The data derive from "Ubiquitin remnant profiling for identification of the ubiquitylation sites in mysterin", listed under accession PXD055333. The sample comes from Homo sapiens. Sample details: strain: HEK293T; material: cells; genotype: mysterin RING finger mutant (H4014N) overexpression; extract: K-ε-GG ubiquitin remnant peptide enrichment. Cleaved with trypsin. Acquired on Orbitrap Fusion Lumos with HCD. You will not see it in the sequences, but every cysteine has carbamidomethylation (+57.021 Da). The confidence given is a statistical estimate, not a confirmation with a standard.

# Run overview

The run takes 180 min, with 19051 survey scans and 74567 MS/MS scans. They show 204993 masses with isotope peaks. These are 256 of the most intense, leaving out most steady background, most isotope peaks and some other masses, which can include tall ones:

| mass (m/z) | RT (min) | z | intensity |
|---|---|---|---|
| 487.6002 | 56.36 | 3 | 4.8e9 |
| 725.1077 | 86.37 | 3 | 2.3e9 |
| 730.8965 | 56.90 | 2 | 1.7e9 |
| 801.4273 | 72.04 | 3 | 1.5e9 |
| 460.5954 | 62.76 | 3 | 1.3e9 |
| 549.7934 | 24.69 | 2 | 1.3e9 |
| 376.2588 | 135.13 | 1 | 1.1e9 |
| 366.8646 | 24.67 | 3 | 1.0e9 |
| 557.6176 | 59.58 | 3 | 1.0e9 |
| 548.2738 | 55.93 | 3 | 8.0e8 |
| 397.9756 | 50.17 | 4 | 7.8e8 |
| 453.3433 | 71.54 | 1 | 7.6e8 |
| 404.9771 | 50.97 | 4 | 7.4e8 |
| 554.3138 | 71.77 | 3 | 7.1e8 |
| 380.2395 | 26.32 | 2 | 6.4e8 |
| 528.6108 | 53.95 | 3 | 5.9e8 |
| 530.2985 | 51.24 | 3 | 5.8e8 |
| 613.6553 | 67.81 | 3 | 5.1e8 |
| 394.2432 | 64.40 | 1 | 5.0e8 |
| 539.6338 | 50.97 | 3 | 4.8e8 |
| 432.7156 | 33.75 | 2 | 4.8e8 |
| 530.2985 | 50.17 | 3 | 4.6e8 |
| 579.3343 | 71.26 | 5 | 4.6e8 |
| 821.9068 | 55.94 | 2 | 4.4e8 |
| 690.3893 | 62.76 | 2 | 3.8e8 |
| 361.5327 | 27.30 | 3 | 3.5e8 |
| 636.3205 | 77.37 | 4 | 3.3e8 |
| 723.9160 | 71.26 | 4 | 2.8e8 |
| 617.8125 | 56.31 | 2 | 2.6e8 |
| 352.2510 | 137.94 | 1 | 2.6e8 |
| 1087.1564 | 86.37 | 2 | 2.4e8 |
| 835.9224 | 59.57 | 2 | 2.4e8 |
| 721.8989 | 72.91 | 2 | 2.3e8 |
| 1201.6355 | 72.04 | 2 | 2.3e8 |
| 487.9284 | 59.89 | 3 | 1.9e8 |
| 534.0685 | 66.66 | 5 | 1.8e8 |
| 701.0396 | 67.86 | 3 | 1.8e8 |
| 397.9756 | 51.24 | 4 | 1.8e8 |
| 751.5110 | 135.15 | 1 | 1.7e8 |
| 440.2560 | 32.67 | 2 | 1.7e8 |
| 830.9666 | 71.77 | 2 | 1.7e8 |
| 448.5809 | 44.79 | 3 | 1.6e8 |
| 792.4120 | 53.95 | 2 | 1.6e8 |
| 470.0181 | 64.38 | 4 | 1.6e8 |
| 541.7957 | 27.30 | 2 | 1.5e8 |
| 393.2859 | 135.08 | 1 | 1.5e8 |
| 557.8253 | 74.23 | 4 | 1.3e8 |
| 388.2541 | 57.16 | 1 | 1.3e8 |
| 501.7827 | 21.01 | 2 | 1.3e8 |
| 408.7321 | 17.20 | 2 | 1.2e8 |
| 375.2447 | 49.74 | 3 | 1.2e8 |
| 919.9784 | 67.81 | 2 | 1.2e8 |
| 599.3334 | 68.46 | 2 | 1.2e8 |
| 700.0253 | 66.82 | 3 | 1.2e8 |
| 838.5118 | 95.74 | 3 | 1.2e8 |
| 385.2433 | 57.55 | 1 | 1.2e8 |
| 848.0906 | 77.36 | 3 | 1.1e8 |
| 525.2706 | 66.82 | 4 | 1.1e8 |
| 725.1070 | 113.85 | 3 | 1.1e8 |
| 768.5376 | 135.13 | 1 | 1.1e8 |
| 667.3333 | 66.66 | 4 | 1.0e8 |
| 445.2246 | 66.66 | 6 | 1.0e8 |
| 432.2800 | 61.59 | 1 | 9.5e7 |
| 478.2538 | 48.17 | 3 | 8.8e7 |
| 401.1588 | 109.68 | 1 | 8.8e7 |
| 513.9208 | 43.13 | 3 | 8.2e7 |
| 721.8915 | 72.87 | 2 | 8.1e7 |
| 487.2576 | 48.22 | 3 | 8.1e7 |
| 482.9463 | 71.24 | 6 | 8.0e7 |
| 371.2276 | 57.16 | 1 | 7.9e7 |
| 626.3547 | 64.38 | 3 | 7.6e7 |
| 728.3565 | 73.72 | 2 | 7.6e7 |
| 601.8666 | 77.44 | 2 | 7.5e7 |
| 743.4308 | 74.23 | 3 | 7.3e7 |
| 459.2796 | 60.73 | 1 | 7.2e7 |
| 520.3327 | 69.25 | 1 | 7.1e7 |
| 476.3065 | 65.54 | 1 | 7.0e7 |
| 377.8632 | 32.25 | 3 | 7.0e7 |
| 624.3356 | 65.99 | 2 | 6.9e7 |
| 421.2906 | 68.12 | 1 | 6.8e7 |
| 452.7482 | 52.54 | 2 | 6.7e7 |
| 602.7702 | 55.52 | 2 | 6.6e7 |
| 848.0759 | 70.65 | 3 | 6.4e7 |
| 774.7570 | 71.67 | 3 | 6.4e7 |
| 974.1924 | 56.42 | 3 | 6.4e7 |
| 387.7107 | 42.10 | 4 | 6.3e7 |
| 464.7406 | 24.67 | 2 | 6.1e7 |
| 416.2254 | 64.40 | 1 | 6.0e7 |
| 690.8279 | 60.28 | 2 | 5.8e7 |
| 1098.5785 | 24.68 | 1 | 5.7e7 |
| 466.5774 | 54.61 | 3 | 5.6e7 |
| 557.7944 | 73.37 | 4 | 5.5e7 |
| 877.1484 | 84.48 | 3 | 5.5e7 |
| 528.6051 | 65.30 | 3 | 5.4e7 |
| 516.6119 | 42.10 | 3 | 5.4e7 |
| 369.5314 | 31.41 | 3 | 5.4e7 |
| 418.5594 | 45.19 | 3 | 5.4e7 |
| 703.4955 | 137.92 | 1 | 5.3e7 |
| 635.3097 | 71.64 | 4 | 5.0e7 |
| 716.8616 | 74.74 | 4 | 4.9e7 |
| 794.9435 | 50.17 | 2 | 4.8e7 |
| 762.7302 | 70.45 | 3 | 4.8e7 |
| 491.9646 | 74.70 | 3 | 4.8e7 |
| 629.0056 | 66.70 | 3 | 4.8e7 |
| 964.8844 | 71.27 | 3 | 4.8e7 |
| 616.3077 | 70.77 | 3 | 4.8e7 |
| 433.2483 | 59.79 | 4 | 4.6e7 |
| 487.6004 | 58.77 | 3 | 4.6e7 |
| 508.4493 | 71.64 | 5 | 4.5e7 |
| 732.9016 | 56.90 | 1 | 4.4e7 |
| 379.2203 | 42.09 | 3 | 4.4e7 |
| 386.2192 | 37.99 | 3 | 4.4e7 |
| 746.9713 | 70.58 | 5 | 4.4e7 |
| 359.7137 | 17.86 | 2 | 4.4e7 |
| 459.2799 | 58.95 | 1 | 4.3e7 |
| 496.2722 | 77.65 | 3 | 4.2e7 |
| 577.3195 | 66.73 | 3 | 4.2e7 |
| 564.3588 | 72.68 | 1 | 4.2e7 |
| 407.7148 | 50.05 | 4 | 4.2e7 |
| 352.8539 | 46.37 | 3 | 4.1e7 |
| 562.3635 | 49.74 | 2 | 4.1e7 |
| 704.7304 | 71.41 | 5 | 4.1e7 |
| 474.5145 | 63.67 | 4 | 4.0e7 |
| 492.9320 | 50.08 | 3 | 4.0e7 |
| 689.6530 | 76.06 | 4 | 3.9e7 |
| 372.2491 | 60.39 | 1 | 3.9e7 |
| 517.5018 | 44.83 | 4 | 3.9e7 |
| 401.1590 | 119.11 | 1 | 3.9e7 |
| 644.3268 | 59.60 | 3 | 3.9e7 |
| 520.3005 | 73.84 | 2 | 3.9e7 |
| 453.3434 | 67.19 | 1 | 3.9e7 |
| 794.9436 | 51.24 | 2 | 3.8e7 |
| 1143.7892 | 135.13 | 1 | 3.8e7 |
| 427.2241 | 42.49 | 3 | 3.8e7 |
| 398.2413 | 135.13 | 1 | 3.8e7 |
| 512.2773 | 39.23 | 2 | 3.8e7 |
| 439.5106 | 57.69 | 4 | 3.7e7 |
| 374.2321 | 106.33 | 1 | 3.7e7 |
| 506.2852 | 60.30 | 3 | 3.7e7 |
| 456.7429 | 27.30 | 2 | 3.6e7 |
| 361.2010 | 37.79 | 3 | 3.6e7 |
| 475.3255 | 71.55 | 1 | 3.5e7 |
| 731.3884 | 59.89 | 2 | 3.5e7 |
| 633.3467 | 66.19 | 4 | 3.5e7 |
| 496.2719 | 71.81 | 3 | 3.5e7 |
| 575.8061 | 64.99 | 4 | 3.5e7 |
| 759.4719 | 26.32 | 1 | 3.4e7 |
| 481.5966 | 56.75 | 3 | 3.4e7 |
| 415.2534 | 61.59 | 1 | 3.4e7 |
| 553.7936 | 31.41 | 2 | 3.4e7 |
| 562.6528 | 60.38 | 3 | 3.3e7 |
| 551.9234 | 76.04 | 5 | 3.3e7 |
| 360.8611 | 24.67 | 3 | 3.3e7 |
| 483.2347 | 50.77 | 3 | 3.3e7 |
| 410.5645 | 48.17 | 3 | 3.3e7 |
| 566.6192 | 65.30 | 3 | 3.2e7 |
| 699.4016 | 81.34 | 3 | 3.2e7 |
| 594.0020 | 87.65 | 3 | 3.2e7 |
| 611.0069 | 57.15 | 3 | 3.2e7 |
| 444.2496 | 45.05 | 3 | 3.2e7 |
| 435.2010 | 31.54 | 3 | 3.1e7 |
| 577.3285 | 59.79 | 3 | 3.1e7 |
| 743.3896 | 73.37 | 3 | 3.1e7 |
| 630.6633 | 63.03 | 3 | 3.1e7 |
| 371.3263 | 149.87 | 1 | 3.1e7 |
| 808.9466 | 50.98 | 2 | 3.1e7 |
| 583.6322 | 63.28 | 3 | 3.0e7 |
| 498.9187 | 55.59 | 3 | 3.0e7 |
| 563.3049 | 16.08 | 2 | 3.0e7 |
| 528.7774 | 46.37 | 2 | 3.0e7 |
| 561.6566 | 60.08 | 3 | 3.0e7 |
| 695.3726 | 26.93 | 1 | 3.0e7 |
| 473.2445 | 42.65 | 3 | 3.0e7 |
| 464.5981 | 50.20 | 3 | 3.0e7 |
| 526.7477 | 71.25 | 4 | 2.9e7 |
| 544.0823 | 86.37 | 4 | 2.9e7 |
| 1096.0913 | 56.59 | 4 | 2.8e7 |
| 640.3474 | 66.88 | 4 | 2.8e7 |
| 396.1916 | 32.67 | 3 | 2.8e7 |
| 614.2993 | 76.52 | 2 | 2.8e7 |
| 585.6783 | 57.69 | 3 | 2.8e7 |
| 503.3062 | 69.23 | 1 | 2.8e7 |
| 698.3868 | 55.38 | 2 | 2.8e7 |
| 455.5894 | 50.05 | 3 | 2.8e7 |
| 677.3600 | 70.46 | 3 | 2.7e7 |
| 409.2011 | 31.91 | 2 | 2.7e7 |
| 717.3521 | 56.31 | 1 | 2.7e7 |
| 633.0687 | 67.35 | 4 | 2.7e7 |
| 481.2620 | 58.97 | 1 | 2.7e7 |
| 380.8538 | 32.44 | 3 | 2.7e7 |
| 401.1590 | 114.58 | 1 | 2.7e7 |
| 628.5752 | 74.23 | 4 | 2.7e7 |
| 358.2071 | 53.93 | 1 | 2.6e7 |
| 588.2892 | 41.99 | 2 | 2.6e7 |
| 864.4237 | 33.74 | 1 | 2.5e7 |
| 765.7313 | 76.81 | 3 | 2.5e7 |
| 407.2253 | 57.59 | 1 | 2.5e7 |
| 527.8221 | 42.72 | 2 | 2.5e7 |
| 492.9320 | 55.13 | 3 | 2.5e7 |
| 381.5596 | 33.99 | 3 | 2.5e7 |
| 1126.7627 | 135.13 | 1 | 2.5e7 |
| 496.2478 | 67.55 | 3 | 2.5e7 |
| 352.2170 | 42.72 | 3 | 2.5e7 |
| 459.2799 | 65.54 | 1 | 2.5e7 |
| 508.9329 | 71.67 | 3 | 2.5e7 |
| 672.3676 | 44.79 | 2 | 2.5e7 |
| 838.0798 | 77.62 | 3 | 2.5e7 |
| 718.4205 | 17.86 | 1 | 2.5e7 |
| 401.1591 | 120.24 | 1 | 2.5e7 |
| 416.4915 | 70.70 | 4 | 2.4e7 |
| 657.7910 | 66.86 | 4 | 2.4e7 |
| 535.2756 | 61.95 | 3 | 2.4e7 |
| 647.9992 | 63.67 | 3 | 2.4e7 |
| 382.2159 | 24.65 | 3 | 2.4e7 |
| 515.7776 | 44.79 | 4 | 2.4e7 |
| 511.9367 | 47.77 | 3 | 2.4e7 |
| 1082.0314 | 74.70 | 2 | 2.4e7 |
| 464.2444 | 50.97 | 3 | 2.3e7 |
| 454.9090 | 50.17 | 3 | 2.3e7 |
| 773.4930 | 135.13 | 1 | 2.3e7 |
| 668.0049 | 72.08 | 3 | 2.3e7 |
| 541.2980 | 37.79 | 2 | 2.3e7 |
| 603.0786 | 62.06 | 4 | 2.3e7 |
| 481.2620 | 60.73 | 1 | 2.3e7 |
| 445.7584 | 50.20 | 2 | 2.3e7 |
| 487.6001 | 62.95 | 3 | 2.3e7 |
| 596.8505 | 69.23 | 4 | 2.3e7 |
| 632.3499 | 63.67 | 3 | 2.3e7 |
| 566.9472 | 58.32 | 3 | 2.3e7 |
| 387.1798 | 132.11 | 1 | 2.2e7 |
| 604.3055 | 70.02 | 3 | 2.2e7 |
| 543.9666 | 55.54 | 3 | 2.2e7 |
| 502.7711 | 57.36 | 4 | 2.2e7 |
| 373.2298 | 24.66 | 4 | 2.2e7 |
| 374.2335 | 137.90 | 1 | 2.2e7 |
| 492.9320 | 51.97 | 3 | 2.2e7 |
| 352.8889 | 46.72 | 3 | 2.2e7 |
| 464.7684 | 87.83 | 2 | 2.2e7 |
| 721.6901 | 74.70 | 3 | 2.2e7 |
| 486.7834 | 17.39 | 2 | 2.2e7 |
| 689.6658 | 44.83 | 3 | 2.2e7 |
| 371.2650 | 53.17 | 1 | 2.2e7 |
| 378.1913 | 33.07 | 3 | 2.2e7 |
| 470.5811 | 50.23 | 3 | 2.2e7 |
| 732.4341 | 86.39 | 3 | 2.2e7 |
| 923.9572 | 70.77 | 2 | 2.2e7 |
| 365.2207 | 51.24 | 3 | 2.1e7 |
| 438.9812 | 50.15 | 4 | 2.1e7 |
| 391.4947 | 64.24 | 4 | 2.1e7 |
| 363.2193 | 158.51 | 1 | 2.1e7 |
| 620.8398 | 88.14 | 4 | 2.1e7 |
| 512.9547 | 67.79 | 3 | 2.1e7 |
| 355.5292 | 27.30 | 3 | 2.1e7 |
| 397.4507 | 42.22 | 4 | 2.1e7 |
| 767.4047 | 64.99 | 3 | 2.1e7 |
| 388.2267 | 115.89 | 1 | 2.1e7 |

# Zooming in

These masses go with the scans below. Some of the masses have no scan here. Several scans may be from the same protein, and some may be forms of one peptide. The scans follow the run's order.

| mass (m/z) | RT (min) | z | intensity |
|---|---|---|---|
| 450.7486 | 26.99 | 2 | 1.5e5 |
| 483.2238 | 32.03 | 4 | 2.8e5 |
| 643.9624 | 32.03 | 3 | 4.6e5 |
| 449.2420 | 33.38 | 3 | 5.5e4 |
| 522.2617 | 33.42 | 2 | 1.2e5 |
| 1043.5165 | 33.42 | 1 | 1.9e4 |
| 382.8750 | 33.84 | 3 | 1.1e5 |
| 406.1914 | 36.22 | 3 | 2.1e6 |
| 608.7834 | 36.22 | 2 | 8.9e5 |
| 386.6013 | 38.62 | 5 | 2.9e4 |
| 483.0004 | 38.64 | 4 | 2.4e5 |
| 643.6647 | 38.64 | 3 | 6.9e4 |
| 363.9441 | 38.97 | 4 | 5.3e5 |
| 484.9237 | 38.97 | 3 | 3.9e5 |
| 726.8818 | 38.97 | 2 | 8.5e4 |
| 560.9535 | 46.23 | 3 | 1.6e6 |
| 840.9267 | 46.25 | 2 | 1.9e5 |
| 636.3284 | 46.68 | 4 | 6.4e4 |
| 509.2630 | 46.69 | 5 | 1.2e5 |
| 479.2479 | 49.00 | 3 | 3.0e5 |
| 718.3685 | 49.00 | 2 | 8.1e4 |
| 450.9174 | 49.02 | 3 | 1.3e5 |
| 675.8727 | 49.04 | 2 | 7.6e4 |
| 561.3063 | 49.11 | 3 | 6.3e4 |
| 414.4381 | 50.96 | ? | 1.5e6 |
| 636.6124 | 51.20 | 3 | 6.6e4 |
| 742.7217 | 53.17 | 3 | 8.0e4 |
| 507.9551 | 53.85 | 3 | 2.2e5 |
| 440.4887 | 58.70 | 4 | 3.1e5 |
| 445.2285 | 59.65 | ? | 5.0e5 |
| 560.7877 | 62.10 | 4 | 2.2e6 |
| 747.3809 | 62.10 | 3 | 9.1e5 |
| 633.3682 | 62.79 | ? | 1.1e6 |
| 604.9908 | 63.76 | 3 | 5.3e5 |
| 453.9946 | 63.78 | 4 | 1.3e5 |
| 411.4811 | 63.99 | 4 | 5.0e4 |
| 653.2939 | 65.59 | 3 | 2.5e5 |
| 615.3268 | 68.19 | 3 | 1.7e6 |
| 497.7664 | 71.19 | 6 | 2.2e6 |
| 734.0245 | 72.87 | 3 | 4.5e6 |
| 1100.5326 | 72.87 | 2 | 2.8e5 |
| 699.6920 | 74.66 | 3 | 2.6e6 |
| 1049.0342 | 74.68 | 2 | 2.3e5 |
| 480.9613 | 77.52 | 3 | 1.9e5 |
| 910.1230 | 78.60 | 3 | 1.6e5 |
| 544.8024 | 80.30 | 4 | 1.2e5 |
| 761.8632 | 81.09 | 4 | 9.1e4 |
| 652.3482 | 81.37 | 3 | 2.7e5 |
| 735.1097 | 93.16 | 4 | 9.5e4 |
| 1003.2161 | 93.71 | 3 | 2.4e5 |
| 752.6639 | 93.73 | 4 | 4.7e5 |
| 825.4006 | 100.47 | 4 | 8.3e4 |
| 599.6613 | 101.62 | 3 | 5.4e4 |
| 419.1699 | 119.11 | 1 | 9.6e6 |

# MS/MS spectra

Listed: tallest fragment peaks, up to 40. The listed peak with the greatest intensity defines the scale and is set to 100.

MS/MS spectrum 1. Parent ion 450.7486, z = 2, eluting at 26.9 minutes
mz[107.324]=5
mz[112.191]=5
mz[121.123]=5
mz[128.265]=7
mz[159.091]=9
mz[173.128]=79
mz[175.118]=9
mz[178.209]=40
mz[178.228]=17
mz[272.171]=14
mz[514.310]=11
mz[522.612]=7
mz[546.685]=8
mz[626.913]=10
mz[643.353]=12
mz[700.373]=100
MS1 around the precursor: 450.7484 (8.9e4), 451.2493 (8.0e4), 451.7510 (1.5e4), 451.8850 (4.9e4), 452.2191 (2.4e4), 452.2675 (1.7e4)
Assigned peaks:
173.128,a2
175.118,y1
272.171,y2
514.310,y3
643.353,y4
700.373,y5
ID: SLGEK[GG]PR - 99%

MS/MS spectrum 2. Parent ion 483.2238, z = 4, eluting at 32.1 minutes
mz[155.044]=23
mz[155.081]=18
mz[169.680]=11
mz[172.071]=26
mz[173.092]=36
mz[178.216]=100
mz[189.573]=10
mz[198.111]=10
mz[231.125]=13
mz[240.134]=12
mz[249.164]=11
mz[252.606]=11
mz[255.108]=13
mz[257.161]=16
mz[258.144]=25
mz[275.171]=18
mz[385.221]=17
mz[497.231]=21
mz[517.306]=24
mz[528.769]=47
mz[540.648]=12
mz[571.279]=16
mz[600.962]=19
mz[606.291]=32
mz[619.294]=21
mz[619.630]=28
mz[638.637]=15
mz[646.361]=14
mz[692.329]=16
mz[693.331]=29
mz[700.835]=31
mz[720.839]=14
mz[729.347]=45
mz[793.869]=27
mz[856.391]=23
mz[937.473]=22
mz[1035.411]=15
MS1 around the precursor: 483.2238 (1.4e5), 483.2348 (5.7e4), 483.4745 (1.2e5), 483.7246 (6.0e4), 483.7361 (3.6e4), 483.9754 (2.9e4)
Assigned peaks:
155.044,b2-NH3
172.071,b2
255.108,b3-H2O
257.161,y2-H2O
258.144,y2-NH3
275.171,y2
517.306,y3
571.279,y8 2+
646.361,y4
692.329,y10-NH3 2+
700.835,y10 2+
720.839,y11-NH3 2+
729.347,y11 2+
793.869,y12 2+
ID: GNTAEGCVHETQEK[GG]QK - 99%

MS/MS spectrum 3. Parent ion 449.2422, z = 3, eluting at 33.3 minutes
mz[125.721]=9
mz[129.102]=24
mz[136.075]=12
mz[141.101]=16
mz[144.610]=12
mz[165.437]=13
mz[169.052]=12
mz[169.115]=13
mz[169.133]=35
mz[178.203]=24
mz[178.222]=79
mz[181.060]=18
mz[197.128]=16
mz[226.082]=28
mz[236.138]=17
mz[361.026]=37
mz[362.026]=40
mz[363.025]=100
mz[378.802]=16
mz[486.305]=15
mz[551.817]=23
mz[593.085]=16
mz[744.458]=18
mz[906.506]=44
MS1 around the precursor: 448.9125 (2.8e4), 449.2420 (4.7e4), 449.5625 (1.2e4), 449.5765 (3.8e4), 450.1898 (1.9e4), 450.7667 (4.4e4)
Assigned peaks:
129.102,y1-H2O
136.075,immonium Y
226.082,b2-H2O
486.305,y3
551.817,y8 2+
906.506,y6
ID: ENPVYEKK[GG]PK - 85%; alternatively something else - 15%

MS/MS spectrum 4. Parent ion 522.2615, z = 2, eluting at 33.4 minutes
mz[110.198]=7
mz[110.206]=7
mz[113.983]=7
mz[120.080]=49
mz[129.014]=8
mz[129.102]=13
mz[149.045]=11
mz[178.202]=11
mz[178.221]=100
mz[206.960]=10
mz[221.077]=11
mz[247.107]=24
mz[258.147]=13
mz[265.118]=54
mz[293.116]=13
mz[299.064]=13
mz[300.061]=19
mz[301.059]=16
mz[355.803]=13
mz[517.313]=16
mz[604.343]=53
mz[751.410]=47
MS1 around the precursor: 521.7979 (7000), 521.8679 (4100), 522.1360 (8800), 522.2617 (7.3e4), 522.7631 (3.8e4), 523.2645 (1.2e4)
Assigned peaks:
120.080,immonium F
129.102,y1-H2O
258.147,y2-NH3
265.118,a2
293.116,b2
517.313,y3
604.343,y4
751.410,y5
ID: EYFSK[GG]QK - 98%

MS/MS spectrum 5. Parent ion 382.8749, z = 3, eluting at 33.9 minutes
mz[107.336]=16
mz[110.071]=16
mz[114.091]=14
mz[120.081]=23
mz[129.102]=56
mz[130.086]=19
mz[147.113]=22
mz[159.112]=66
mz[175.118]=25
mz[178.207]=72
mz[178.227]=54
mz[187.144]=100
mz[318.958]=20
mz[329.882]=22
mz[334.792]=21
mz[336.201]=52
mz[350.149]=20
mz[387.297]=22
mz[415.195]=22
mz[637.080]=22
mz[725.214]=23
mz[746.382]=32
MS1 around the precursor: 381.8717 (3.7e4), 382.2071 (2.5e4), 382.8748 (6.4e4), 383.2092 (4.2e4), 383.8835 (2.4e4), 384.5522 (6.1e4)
Assigned peaks: nothing assigned
ID: no peptide assigned

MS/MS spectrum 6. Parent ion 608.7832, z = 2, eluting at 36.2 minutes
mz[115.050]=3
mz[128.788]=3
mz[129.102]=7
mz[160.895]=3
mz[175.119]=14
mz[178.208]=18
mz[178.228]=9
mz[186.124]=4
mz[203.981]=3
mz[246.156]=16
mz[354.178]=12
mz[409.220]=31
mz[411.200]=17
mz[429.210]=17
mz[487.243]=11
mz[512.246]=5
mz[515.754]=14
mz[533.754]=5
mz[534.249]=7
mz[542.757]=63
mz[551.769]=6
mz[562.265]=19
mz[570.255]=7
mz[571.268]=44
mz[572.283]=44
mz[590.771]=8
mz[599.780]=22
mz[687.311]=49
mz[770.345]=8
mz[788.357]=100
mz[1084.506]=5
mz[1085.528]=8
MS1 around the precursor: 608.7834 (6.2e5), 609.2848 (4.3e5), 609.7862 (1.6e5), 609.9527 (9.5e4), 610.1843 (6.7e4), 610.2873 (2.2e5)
Assigned peaks:
175.119,y1
246.156,y2
409.220,y3
411.200,b3-H2O
429.210,b3
512.246,b4-H2O
515.754,y7 2+
572.283,y4
599.780,prec-H2O 2+
687.311,y5
770.345,y6-H2O
788.357,y6
ID: EGK[GG]TDYYAR - 99%

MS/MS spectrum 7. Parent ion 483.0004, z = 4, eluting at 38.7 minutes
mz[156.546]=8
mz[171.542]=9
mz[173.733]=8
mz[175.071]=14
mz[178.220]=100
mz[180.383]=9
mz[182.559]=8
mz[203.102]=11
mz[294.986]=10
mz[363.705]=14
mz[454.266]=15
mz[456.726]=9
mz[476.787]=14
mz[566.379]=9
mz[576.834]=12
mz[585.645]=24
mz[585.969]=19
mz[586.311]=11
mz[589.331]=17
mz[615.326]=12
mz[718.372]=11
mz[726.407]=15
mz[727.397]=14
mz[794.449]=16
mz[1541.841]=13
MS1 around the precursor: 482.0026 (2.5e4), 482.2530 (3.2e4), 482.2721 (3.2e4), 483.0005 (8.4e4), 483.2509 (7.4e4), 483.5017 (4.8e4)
Assigned peaks:
175.071,b2
363.705,y5 2+
476.787,y7 2+
585.645,y14 3+
589.331,y4
718.372,y11-NH3 2+
726.407,y5
ID: SSSSKQEQDLLHK[GG]TAR - 90%

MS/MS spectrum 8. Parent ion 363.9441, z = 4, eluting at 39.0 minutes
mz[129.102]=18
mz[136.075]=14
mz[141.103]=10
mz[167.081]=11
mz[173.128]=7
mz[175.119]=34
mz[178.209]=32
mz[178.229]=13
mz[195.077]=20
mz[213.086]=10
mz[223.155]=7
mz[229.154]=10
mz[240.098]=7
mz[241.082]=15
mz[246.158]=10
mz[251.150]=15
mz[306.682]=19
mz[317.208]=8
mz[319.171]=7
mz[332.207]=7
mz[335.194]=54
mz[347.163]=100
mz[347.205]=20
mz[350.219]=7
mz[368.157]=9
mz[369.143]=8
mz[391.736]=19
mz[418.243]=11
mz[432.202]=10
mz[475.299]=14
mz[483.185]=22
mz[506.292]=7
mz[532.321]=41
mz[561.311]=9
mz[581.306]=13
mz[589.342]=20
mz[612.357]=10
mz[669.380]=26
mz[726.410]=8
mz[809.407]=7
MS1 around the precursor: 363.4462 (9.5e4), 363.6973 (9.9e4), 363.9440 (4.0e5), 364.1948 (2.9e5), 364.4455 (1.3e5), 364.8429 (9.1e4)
Assigned peaks:
175.119,y1
240.098,b2-H2O
241.082,b2-NH3
246.158,y2
347.205,y3
368.157,b3-H2O
369.143,b3-NH3
483.185,b4-H2O
589.342,y4
726.410,y5
ID: QEQDLLHK[GG]TAR - 99%

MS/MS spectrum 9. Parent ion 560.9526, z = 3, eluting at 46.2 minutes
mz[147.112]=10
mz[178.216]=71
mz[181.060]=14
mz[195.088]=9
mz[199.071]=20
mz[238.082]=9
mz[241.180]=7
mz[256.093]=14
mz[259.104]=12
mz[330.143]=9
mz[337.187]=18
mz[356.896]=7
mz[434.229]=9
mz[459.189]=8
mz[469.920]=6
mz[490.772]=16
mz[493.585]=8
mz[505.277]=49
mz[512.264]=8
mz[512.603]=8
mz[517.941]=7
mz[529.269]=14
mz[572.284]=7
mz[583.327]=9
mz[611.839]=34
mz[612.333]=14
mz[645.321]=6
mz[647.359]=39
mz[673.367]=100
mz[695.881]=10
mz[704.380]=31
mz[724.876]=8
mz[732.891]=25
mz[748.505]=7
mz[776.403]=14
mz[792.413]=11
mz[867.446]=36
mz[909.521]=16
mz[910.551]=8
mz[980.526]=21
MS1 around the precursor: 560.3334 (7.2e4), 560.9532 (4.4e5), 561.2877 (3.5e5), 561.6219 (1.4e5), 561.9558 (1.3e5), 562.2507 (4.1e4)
Assigned peaks:
147.112,y1
195.088,internal-GH
199.071,b2-H2O
256.093,b3-H2O
259.104,internal-SGN
330.143,internal-SGNA
337.187,y6 2+
434.229,y8 2+
459.189,b5
469.920,y12 3+
490.772,y9 2+
505.277,y4
517.941,y14 3+
611.839,y10 2+
647.359,y11 2+
673.367,y6
704.380,y12 2+
732.891,y13 2+
776.403,y14 2+
867.446,y8
980.526,y9
ID: [Acetyl]-SSGNAK[GG]IGHPAPNFK - 99%

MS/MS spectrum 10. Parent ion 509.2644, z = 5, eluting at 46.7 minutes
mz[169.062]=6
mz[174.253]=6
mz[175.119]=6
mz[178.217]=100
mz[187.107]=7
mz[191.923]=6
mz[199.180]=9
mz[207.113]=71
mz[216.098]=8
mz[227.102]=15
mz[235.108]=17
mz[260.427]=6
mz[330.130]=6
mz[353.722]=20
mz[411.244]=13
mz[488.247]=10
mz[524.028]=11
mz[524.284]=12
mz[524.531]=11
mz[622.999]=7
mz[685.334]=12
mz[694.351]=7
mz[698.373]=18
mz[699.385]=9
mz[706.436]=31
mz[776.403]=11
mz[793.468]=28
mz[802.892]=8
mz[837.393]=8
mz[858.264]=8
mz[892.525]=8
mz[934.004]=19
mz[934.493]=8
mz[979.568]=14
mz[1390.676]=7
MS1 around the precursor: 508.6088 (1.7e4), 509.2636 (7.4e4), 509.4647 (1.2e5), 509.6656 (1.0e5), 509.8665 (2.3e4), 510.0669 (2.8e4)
Assigned peaks:
175.119,y1
187.107,internal-VS
207.113,a2
216.098,internal-SQ
227.102,internal-PE
235.108,b2
353.722,y6 2+
411.244,y3
698.373,y19 3+
706.436,y6
793.468,y7
934.004,y17 2+
979.568,y9
ID: SFSQPEAGGSHHK[GG]VSVSPVVHVR - 90%

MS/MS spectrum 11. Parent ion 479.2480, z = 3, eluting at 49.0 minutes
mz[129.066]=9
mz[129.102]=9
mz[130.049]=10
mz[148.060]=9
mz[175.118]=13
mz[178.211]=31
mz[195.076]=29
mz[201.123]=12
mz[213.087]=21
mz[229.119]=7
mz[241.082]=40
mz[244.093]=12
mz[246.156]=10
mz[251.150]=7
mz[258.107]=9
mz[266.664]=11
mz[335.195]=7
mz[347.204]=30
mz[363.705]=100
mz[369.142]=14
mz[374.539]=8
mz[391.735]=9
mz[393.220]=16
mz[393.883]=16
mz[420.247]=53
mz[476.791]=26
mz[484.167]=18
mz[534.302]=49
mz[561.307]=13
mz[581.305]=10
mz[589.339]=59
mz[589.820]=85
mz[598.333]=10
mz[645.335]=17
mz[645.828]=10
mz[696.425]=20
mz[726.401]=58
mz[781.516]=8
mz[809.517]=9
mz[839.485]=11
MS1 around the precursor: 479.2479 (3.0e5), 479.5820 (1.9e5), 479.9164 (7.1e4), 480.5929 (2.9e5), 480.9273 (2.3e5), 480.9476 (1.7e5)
Against scan 8, the neutral mass is about 17.03 Da lighter. Shared peaks include that scan's y1, y2, y3, y4 and y5.
Assigned peaks:
175.118,y1
201.123,internal-DL-CO
213.087,a2
229.119,internal-DL
241.082,b2
244.093,internal-QD
246.156,y2
251.150,internal-LH
258.107,internal-EQ
347.204,y3
363.705,y5 2+
369.142,b3
420.247,y6 2+
476.791,y7 2+
484.167,b4
534.302,y8 2+
589.339,y4
589.820,y9-NH3 2+
598.333,y9 2+
726.401,y5
839.485,y6
ID: [Gln->pyro-Glu]-QEQDLLHK[GG]TAR - 99%

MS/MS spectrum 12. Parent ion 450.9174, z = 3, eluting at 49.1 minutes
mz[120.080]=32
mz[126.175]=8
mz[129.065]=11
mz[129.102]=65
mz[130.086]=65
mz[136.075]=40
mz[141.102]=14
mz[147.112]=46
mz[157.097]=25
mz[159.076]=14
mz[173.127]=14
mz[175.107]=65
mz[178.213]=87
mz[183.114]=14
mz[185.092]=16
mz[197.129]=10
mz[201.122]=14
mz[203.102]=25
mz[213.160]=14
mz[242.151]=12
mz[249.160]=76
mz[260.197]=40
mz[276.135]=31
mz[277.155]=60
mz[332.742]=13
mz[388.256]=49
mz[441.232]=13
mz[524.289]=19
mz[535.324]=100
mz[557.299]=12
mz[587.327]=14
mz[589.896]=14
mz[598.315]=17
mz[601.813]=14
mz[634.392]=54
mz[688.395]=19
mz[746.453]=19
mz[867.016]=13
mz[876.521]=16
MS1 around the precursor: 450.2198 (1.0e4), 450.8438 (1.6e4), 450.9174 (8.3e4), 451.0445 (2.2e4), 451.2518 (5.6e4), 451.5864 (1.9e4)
Assigned peaks:
120.080,immonium F
129.065,internal-GA
129.102,y1-H2O
130.086,y1-NH3
147.112,y1
159.076,internal-TG
175.107,a2
185.092,b2-H2O
203.102,b2
242.151,internal-GAL
260.197,y2
276.135,internal-FGA
388.256,y4
535.324,y5
634.392,y6
876.521,y7
ID: TTTGNK[GG]VFGALK - 99%

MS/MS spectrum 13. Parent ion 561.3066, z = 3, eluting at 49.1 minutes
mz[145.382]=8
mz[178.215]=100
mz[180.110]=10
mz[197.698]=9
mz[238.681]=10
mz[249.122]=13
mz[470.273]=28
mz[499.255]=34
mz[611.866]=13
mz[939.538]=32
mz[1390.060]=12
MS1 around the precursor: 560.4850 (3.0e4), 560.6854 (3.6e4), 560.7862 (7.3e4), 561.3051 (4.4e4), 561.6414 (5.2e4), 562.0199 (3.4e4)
Assigned peaks:
470.273,y7 2+
611.866,y10 2+
939.538,y7
ID: EMAQGLLPEAKK[GG]PR - 30%; alternatively EMAQGLLPEAK[GG]KPR - 30%; alternatively something else - 40%
The fragments leave the site open.

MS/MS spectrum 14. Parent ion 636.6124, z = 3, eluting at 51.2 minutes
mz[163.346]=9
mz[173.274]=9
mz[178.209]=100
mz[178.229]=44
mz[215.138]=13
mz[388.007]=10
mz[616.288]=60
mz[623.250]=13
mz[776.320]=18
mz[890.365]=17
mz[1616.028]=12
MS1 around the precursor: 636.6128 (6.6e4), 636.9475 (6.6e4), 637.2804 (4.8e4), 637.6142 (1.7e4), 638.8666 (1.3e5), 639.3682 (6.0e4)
Assigned peaks:
215.138,a2
616.288,y5
776.320,y6
890.365,y7
ID: EIMK[GG]LCENCPSCPR - 60%; alternatively something else - 40%

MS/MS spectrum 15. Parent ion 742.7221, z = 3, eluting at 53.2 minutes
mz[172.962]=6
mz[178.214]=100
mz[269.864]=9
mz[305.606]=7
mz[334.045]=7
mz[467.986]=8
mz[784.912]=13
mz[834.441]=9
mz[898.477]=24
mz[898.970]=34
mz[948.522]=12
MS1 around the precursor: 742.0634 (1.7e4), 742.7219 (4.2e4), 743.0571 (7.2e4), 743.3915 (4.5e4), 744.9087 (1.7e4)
Assigned peaks:
784.912,y12 2+
834.441,y13 2+
898.477,b16 2+
ID: ETTVGAVTVTHK[GG]QLTDFHK - 50%; alternatively ETTVGAVTVTHKQLTDFHK[GG] - 10%; alternatively something else - 40%
The fragments leave the site open.

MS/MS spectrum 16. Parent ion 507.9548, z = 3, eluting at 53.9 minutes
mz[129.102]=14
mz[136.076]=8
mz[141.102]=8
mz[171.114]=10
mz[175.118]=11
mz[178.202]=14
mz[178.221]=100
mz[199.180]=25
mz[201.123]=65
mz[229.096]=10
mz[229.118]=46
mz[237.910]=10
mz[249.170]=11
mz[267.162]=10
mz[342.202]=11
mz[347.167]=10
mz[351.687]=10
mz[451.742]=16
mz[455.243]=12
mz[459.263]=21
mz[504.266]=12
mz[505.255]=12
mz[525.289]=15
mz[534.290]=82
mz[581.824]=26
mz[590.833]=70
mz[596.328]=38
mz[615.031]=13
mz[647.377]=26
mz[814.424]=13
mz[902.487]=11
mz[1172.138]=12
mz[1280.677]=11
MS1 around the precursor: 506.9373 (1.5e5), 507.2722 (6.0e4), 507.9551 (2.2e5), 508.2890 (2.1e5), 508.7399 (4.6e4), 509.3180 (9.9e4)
Assigned peaks:
171.114,internal-IG
175.118,y1
201.123,a2
229.118,b2
342.202,b3
459.263,y4
525.289,y9-H2O 2+
534.290,y9 2+
581.824,y10-H2O 2+
590.833,y10 2+
596.328,y5
647.377,y11 2+
ID: DLLIGTAK[GG]HGLNR - 99%

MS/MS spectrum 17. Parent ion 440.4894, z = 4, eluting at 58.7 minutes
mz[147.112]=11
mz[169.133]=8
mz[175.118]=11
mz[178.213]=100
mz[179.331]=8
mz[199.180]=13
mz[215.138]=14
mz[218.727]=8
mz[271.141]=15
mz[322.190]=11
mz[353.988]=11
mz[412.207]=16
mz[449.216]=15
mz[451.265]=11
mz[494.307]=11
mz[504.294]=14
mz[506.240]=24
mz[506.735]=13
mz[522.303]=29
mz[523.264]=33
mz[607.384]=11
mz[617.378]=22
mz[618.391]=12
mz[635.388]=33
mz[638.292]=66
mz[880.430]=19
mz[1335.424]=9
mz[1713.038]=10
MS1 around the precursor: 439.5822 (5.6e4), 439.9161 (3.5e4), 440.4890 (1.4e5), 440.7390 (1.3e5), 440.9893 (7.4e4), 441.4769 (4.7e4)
Assigned peaks:
175.118,y1
199.180,a2
215.138,internal-TL
322.190,y2
494.307,a5
504.294,b5-H2O
506.240,y7 2+
522.303,b5
523.264,y4
617.378,b6-H2O
635.388,b6
638.292,y5
880.430,y6
ID: LLHGTLIMK[GG]DSNFR - 99%

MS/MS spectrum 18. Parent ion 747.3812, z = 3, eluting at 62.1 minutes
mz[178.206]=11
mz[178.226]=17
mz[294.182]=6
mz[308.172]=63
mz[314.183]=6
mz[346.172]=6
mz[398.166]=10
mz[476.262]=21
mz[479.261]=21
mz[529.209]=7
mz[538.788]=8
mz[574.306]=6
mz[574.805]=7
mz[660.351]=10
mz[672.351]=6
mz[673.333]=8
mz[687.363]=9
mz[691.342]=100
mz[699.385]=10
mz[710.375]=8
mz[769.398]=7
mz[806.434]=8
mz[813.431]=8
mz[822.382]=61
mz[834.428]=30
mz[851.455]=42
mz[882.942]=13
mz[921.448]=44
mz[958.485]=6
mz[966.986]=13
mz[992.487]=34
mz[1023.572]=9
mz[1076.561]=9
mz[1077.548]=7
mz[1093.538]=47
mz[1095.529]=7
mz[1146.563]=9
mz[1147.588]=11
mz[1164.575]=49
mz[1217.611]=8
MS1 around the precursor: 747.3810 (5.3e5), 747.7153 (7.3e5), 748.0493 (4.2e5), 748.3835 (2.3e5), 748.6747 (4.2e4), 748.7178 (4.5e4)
Assigned peaks:
294.182,y2
308.172,b3
314.183,internal-K[GG]A
346.172,y6 2+
398.166,internal-PDGQ
476.262,b5
479.261,y4
538.788,b9 2+
574.306,b10 2+
574.805,b10 2+ 13C
660.351,b12 2+
672.351,internal-PNFK[GG]A
673.333,y6-H2O
687.363,b7
691.342,y6
769.398,internal-PAPNFK[GG]
806.434,a8
822.382,y7
834.428,b8
882.942,y15 2+
921.448,y8
958.485,y17-NH3 2+
966.986,y17 2+
992.487,y9
1076.561,b9
1093.538,y10
1146.563,y11-H2O
1164.575,y11
ID: IGHPAPNFK[GG]ATAVMPDGQFK - 99%

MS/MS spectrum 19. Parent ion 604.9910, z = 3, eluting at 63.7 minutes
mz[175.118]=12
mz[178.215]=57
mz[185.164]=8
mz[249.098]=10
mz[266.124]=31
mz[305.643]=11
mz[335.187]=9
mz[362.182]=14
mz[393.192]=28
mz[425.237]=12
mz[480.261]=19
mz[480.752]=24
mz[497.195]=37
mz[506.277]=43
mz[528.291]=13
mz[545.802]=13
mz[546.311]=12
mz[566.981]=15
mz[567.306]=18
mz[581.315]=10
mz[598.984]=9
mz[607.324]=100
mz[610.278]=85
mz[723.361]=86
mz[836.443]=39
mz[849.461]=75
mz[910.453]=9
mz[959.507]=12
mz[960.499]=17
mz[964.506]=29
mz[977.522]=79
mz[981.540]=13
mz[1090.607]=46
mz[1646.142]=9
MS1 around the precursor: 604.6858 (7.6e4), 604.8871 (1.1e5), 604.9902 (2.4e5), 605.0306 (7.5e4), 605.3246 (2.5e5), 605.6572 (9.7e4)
Assigned peaks:
175.118,y1
249.098,b4 2+
266.124,b2
305.643,b5 2+
362.182,b6 2+
393.192,y3
425.237,y6 2+
480.261,y7-H2O 2+
480.752,y7-NH3 2+
497.195,b4
506.277,y4
545.802,y8 2+
598.984,prec-H2O 3+
607.324,y5
610.278,b5
723.361,b6
836.443,b7
849.461,y6
959.507,y7-H2O
960.499,y7-NH3
964.506,b8
977.522,y7
1090.607,y8
ID: HQACLLLQK[GG]TLSMR - 99%

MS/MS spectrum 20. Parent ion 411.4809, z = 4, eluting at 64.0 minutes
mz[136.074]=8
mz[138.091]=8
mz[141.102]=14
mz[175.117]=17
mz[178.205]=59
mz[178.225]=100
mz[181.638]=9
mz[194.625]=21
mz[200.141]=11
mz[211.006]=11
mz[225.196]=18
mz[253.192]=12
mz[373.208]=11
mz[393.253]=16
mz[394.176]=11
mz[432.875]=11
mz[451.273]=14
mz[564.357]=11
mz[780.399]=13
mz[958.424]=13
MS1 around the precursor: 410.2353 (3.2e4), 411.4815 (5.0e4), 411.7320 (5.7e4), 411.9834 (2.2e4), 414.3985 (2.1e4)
Assigned peaks: nothing assigned
ID: unidentified

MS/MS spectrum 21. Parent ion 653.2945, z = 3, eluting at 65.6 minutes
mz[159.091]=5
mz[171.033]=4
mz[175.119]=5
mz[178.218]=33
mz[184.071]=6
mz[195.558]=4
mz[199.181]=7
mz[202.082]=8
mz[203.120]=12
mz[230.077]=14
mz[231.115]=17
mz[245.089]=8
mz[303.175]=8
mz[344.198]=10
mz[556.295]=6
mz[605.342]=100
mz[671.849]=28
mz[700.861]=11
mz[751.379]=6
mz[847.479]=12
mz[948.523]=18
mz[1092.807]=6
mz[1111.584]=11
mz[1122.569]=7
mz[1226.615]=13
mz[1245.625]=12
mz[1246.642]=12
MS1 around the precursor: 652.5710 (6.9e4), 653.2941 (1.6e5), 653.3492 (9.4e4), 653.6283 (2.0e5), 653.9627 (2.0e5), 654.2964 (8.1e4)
Assigned peaks:
159.091,immonium W
175.119,y1
202.082,a2
230.077,b2
303.175,y5 2+
556.295,y8 2+
605.342,y5
847.479,y6
948.523,y7
1111.584,y8
1226.615,y9
ID: NDNDSWDYTK[GG]PYLGR - 99%

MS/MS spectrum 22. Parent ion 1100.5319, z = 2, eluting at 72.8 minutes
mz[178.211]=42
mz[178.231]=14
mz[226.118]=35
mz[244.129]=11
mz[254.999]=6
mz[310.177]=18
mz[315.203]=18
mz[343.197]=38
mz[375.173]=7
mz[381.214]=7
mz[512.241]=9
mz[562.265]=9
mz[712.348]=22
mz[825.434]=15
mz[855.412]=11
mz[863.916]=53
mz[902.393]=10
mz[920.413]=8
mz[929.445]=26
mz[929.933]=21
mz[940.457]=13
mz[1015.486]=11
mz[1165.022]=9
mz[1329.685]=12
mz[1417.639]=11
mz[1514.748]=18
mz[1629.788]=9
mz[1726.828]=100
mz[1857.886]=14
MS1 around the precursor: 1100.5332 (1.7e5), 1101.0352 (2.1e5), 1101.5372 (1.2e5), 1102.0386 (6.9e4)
Assigned peaks:
226.118,b3-H2O
244.129,b3
310.177,y2
315.203,a4
343.197,b4
512.241,y4
712.348,y6
825.434,y7
855.412,y14-NH3 2+
863.916,y14 2+
929.445,y15 2+
940.457,y8
1329.685,y10
1514.748,y12
1629.788,y13
1726.828,y14
1857.886,y15
ID: ATAVMPDGQFK[GG]DISLSDYK - 99%

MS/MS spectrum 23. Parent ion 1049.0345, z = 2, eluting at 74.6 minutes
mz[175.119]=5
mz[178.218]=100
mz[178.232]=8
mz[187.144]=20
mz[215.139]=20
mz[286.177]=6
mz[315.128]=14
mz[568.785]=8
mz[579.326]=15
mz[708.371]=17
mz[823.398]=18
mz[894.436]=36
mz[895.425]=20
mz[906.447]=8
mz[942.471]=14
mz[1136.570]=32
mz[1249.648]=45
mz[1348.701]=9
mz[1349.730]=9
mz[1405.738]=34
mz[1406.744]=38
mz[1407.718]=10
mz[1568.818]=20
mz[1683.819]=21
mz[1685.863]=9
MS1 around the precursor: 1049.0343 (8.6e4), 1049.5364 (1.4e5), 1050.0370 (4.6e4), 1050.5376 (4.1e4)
Assigned peaks:
175.119,y1
187.144,a2
215.139,b2
286.177,b3
315.128,internal-AQD
568.785,y9 2+
579.326,y5
708.371,y6
823.398,y7
894.436,y8
906.447,y15 2+
1136.570,y9
1249.648,y10
1348.701,y11
1405.738,y12
1406.744,y12 13C
1568.818,y13
1683.819,y14
ID: TIAQDYGVLK[GG]ADEGISFR - 99%

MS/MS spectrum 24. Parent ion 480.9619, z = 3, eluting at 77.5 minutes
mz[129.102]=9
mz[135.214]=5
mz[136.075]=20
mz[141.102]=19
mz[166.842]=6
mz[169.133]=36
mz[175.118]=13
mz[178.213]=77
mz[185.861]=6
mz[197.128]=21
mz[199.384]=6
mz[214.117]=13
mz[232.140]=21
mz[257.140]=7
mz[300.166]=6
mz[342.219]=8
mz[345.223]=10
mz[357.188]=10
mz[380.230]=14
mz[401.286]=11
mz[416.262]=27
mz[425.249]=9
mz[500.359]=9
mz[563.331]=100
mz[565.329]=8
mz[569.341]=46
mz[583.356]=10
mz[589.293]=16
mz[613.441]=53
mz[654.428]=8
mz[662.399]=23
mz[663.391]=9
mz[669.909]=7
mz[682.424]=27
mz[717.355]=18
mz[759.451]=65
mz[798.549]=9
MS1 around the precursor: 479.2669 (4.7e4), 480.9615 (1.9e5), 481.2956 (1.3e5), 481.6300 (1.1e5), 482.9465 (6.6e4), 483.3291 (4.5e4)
Assigned peaks:
169.133,internal-PV-CO
175.118,y1
197.128,internal-PV
232.140,y2
300.166,internal-GK[GG]
345.223,y3
357.188,b3
380.230,y7 2+
416.262,y4
563.331,y5
569.341,b5
654.428,a6
662.399,y6
682.424,b6
759.451,y7
ID: GGK[GG]VLIPVFALGR - 99%

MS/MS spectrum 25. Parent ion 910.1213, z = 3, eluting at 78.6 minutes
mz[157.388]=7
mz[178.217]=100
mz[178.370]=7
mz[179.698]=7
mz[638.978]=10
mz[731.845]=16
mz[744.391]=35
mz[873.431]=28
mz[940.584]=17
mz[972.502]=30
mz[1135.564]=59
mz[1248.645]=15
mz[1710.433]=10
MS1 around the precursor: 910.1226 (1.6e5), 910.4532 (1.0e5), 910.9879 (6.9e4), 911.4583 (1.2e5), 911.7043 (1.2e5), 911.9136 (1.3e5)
Assigned peaks:
731.845,b13-H2O 2+
744.391,y6
873.431,y7
972.502,y8
1135.564,y9
1248.645,y10
ID: LPTWK[GG]DGGPPDTTIYVEPITEER - 60%; alternatively something else - 40%

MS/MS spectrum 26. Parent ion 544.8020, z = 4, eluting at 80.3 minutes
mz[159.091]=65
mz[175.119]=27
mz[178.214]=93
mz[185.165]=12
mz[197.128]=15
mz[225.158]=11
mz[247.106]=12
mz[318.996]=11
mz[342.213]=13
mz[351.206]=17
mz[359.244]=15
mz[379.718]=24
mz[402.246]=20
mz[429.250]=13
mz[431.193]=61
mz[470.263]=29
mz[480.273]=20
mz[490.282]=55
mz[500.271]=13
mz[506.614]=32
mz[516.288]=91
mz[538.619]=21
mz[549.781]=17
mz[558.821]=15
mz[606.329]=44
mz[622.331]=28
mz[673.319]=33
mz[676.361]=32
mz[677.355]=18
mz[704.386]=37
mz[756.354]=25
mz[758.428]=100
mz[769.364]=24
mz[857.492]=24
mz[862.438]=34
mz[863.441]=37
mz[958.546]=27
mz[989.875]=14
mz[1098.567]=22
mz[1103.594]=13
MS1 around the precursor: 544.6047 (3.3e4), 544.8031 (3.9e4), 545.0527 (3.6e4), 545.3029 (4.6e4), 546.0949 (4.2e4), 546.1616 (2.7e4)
Assigned peaks:
159.091,immonium W
175.119,y1
185.165,a2
470.263,b4
549.781,y8 2+
606.329,y9 2+
704.386,y11 2+
1098.567,y8
ID: VIQEIWPVLSETLNK[GG]HR - 90%

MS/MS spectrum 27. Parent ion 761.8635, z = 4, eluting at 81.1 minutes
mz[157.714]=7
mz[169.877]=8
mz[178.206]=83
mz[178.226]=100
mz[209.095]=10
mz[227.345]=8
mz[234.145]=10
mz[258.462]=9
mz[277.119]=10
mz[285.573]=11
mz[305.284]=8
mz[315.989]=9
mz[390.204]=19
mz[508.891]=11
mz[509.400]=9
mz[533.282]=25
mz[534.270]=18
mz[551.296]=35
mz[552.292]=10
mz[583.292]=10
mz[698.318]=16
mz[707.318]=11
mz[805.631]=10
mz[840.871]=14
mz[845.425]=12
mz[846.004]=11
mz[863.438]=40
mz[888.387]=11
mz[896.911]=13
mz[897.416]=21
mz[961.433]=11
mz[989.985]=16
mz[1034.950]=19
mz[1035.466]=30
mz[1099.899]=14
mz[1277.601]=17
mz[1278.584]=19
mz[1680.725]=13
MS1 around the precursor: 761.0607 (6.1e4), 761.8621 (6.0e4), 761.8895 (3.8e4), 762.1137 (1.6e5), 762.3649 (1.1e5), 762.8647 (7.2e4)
Assigned peaks:
234.145,y2
390.204,internal-IFE
533.282,b5-H2O
534.270,b5-NH3
551.296,b5
583.292,y5
698.318,y6
845.425,b8-H2O
863.438,b8
888.387,y15-NH3 2+
896.911,y15 2+
897.416,y15 2+ 13C
961.433,y16 2+
1034.950,y17 2+
1277.601,y10
ID: QHSVVPSQIFELEDGTSSYK[GG]DFAMSK - 90%

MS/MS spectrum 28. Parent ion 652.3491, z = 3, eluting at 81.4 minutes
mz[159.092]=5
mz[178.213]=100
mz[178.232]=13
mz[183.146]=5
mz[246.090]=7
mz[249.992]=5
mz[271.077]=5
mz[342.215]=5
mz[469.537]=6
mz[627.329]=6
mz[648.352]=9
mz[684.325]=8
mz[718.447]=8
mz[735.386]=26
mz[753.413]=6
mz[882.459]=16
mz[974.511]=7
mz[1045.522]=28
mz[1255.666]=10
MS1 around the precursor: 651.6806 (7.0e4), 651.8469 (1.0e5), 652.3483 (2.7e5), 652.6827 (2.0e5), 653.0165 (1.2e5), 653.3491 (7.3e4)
Assigned peaks:
246.090,b2
648.352,y6
735.386,y7
882.459,y8
1045.522,y9
1255.666,y11
ID: MNLK[GG]VPIYFSTGLTEK - 90%

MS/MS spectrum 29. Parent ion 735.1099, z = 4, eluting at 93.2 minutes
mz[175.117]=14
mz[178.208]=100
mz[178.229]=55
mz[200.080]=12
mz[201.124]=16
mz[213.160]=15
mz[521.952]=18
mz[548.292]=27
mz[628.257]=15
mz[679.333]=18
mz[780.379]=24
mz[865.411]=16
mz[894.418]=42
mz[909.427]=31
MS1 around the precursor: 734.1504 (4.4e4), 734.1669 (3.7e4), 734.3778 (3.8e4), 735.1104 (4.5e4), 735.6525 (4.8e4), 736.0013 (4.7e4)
Assigned peaks:
175.117,y1
548.292,y4
679.333,y5
780.379,y6
865.411,y14 2+
894.418,y7
909.427,b16 2+
ID: NFSFLTKGANQHNM[Oxidation]PNLINTMMELR - 90%

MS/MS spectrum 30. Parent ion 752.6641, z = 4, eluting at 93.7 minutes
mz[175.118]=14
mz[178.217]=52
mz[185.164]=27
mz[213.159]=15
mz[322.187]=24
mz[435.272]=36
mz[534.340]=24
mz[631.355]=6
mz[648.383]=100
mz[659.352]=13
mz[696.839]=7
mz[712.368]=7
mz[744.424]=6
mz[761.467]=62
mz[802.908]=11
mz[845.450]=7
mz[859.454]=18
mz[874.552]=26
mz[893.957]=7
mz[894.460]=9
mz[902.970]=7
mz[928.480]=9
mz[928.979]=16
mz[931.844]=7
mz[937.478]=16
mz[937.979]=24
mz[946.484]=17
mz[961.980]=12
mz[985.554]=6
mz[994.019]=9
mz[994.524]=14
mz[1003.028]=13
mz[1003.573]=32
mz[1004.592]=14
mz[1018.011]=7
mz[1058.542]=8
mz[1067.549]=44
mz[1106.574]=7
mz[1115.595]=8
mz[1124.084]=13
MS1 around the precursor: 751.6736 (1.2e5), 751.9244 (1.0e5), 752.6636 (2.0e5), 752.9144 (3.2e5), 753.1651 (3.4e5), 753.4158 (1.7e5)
Assigned peaks:
175.118,y1
185.164,a2
213.159,b2
322.187,y2
435.272,y3
534.340,y4
631.355,y5-NH3
648.383,y5
761.467,y6
802.908,b14 2+
859.454,b15 2+
874.552,y7
893.957,b16-H2O 2+
894.460,b16-NH3 2+
902.970,b16 2+
937.478,b17-H2O 2+
937.979,b17-NH3 2+
946.484,b17 2+
994.019,b18-H2O 2+
994.524,b9-H2O
1003.028,b18 2+
1058.542,b19-H2O 2+
1067.549,b19 2+
1124.084,b20 2+
ID: VLGEAQTK[GG]AQHQQALSSLELLNVLFR - 99%

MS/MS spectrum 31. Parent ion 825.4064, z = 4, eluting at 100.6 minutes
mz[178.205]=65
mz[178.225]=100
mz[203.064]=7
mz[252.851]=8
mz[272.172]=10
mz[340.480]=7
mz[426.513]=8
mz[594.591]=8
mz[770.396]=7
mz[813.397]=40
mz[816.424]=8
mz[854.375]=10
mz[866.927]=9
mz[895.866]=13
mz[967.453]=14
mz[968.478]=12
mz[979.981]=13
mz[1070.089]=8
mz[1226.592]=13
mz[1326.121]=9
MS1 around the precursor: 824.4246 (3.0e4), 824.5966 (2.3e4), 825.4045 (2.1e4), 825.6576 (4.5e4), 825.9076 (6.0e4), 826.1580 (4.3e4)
Assigned peaks:
813.397,y6
854.375,b8
866.927,y14 2+
967.453,b9
979.981,y16 2+
1226.592,y10
ID: CPADEPLAIMK[GG]PEIVFFGENLPEQFHR - 60%; alternatively something else - 40%

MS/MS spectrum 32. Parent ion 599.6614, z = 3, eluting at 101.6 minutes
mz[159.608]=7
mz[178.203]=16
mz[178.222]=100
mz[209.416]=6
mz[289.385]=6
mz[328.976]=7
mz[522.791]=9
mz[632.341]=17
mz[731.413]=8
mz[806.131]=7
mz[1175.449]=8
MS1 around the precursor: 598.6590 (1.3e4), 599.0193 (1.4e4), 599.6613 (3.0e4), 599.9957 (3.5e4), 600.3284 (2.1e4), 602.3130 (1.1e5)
Assigned peaks:
522.791,y8 2+
632.341,y5
731.413,y6
ID: [Gln->pyro-Glu]-QLMGQVLAK[GG]VTENLR - 60%; alternatively something else - 40%

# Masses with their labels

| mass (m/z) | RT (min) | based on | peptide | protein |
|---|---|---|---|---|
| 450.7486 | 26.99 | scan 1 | SLGEK[GG]PR | MYBBP1A |
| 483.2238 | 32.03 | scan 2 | GNTAEGCVHETQEK[GG]QK | MYBBP1A |
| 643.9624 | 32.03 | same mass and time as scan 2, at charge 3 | GNTAEGCVHETQEK[GG]QK | MYBBP1A |
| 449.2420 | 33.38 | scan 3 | ENPVYEKK[GG]PK | RPL5 |
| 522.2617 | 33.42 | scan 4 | EYFSK[GG]QK | PRDX1 |
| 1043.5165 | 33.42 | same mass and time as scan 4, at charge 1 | EYFSK[GG]QK | PRDX1 |
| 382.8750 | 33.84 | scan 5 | unknown | - |
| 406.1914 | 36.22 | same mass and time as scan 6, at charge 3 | EGK[GG]TDYYAR | RPL5 |
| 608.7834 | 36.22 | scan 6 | EGK[GG]TDYYAR | RPL5 |
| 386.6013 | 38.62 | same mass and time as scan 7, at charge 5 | SSSSKQEQDLLHK[GG]TAR | MYBBP1A |
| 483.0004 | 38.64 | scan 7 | SSSSKQEQDLLHK[GG]TAR | MYBBP1A |
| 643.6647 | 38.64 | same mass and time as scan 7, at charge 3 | SSSSKQEQDLLHK[GG]TAR | MYBBP1A |
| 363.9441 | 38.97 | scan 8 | QEQDLLHK[GG]TAR | MYBBP1A |
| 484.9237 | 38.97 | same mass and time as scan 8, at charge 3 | QEQDLLHK[GG]TAR | MYBBP1A |
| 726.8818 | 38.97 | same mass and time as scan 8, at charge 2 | QEQDLLHK[GG]TAR | MYBBP1A |
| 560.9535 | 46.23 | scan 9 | [Acetyl]-SSGNAK[GG]IGHPAPNFK | PRDX1 |
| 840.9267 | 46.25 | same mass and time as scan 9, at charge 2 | [Acetyl]-SSGNAK[GG]IGHPAPNFK | PRDX1 |
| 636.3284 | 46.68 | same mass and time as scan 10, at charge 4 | SFSQPEAGGSHHK[GG]VSVSPVVHVR | HNRNPLL |
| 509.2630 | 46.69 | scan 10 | SFSQPEAGGSHHK[GG]VSVSPVVHVR | HNRNPLL |
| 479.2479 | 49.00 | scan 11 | [Gln->pyro-Glu]-QEQDLLHK[GG]TAR | MYBBP1A |
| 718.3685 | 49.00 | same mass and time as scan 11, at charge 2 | [Gln->pyro-Glu]-QEQDLLHK[GG]TAR | MYBBP1A |
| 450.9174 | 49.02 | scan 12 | TTTGNK[GG]VFGALK | RPL5 |
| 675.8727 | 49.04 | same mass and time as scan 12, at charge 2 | TTTGNK[GG]VFGALK | RPL5 |
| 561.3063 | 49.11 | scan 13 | EMAQGLLPEAKK[GG]PR (only a guess) | INTS11, if the peptide is right |
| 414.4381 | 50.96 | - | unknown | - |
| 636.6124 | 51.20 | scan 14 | EIMK[GG]LCENCPSCPR (uncertain) | DICER1, if the peptide is right |
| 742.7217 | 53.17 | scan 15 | ETTVGAVTVTHK[GG]QLTDFHK (only a guess) | TNPO3, if the peptide is right |
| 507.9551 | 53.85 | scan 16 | DLLIGTAK[GG]HGLNR | CHD6 |
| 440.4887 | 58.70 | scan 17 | LLHGTLIMK[GG]DSNFR | INTS11 |
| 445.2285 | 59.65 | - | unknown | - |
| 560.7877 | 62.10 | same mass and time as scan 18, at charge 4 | IGHPAPNFK[GG]ATAVMPDGQFK | PRDX1 |
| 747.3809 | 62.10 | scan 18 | IGHPAPNFK[GG]ATAVMPDGQFK | PRDX1 |
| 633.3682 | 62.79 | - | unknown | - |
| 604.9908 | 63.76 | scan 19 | HQACLLLQK[GG]TLSMR | MYBBP1A |
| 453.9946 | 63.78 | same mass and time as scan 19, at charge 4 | HQACLLLQK[GG]TLSMR | MYBBP1A |
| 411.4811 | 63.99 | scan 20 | unknown | - |
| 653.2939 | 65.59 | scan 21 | NDNDSWDYTK[GG]PYLGR | HNRNPLL |
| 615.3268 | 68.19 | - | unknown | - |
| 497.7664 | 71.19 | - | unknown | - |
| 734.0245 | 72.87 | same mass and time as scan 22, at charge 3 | ATAVMPDGQFK[GG]DISLSDYK | PRDX1 |
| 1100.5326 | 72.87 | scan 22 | ATAVMPDGQFK[GG]DISLSDYK | PRDX1 |
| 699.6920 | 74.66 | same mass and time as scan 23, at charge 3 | TIAQDYGVLK[GG]ADEGISFR | PRDX1 |
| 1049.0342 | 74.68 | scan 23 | TIAQDYGVLK[GG]ADEGISFR | PRDX1 |
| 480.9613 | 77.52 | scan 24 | GGK[GG]VLIPVFALGR | INTS11 |
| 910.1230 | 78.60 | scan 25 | LPTWK[GG]DGGPPDTTIYVEPITEER (uncertain) | CHD6, if the peptide is right |
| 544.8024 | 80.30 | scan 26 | VIQEIWPVLSETLNK[GG]HR | TNPO3 |
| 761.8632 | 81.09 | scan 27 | QHSVVPSQIFELEDGTSSYK[GG]DFAMSK | HNRNPLL |
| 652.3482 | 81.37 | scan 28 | MNLK[GG]VPIYFSTGLTEK | INTS11 |
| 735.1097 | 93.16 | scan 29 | NFSFLTKGANQHNM[Oxidation]PNLINTMMELR | CHD6 |
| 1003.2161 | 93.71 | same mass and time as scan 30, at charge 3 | VLGEAQTK[GG]AQHQQALSSLELLNVLFR | MYBBP1A |
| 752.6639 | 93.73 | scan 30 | VLGEAQTK[GG]AQHQQALSSLELLNVLFR | MYBBP1A |
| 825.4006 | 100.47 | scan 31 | CPADEPLAIMK[GG]PEIVFFGENLPEQFHR (uncertain) | SIRT1, if the peptide is right |
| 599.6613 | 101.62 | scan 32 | [Gln->pyro-Glu]-QLMGQVLAK[GG]VTENLR (uncertain) | MYBBP1A, if the peptide is right |
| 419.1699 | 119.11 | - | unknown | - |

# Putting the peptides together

- Scans 1, 2, 7, 8, 11, 19 and 30: 6 peptides of Myb-binding protein 1A (MYBBP1A, Q9BQG0). These scans cover residues 627-633, 862-877, 936-951, 1028-1041 and 1069-1094 of its 1328 residues. Scan 32 may belong here too.
- Scans 3, 6 and 12: 3 peptides of Large ribosomal subunit protein uL18 (RPL5, P46777). These scans cover residues 25-33, 153-164 and 249-258 of its 297 residues.
- Scans 4, 9, 18, 22 and 23: 5 peptides of Peroxiredoxin-1 (PRDX1, Q06830). These scans cover residues 2-35, 111-128 and 193-199 of its 199 residues.
- Scans 10, 21 and 27: 3 peptides of Heterogeneous nuclear ribonucleoprotein L-like (HNRNPLL, Q8WVV9). These scans cover residues 59-81, 252-266 and 409-434 of its 542 residues.
- Scans 16 and 29: 2 peptides of Chromodomain-helicase-DNA-binding protein 6 (CHD6, Q8TD26). These scans cover residues 718-742 and 1583-1595 of its 2715 residues. Scan 25 may belong here too.
- Scans 17, 24 and 28: 3 peptides of Integrator complex subunit 11 (INTS11, Q5TA45). These scans cover residues 232-244, 259-274 and 478-491 of its 600 residues. Scan 13 may belong here too.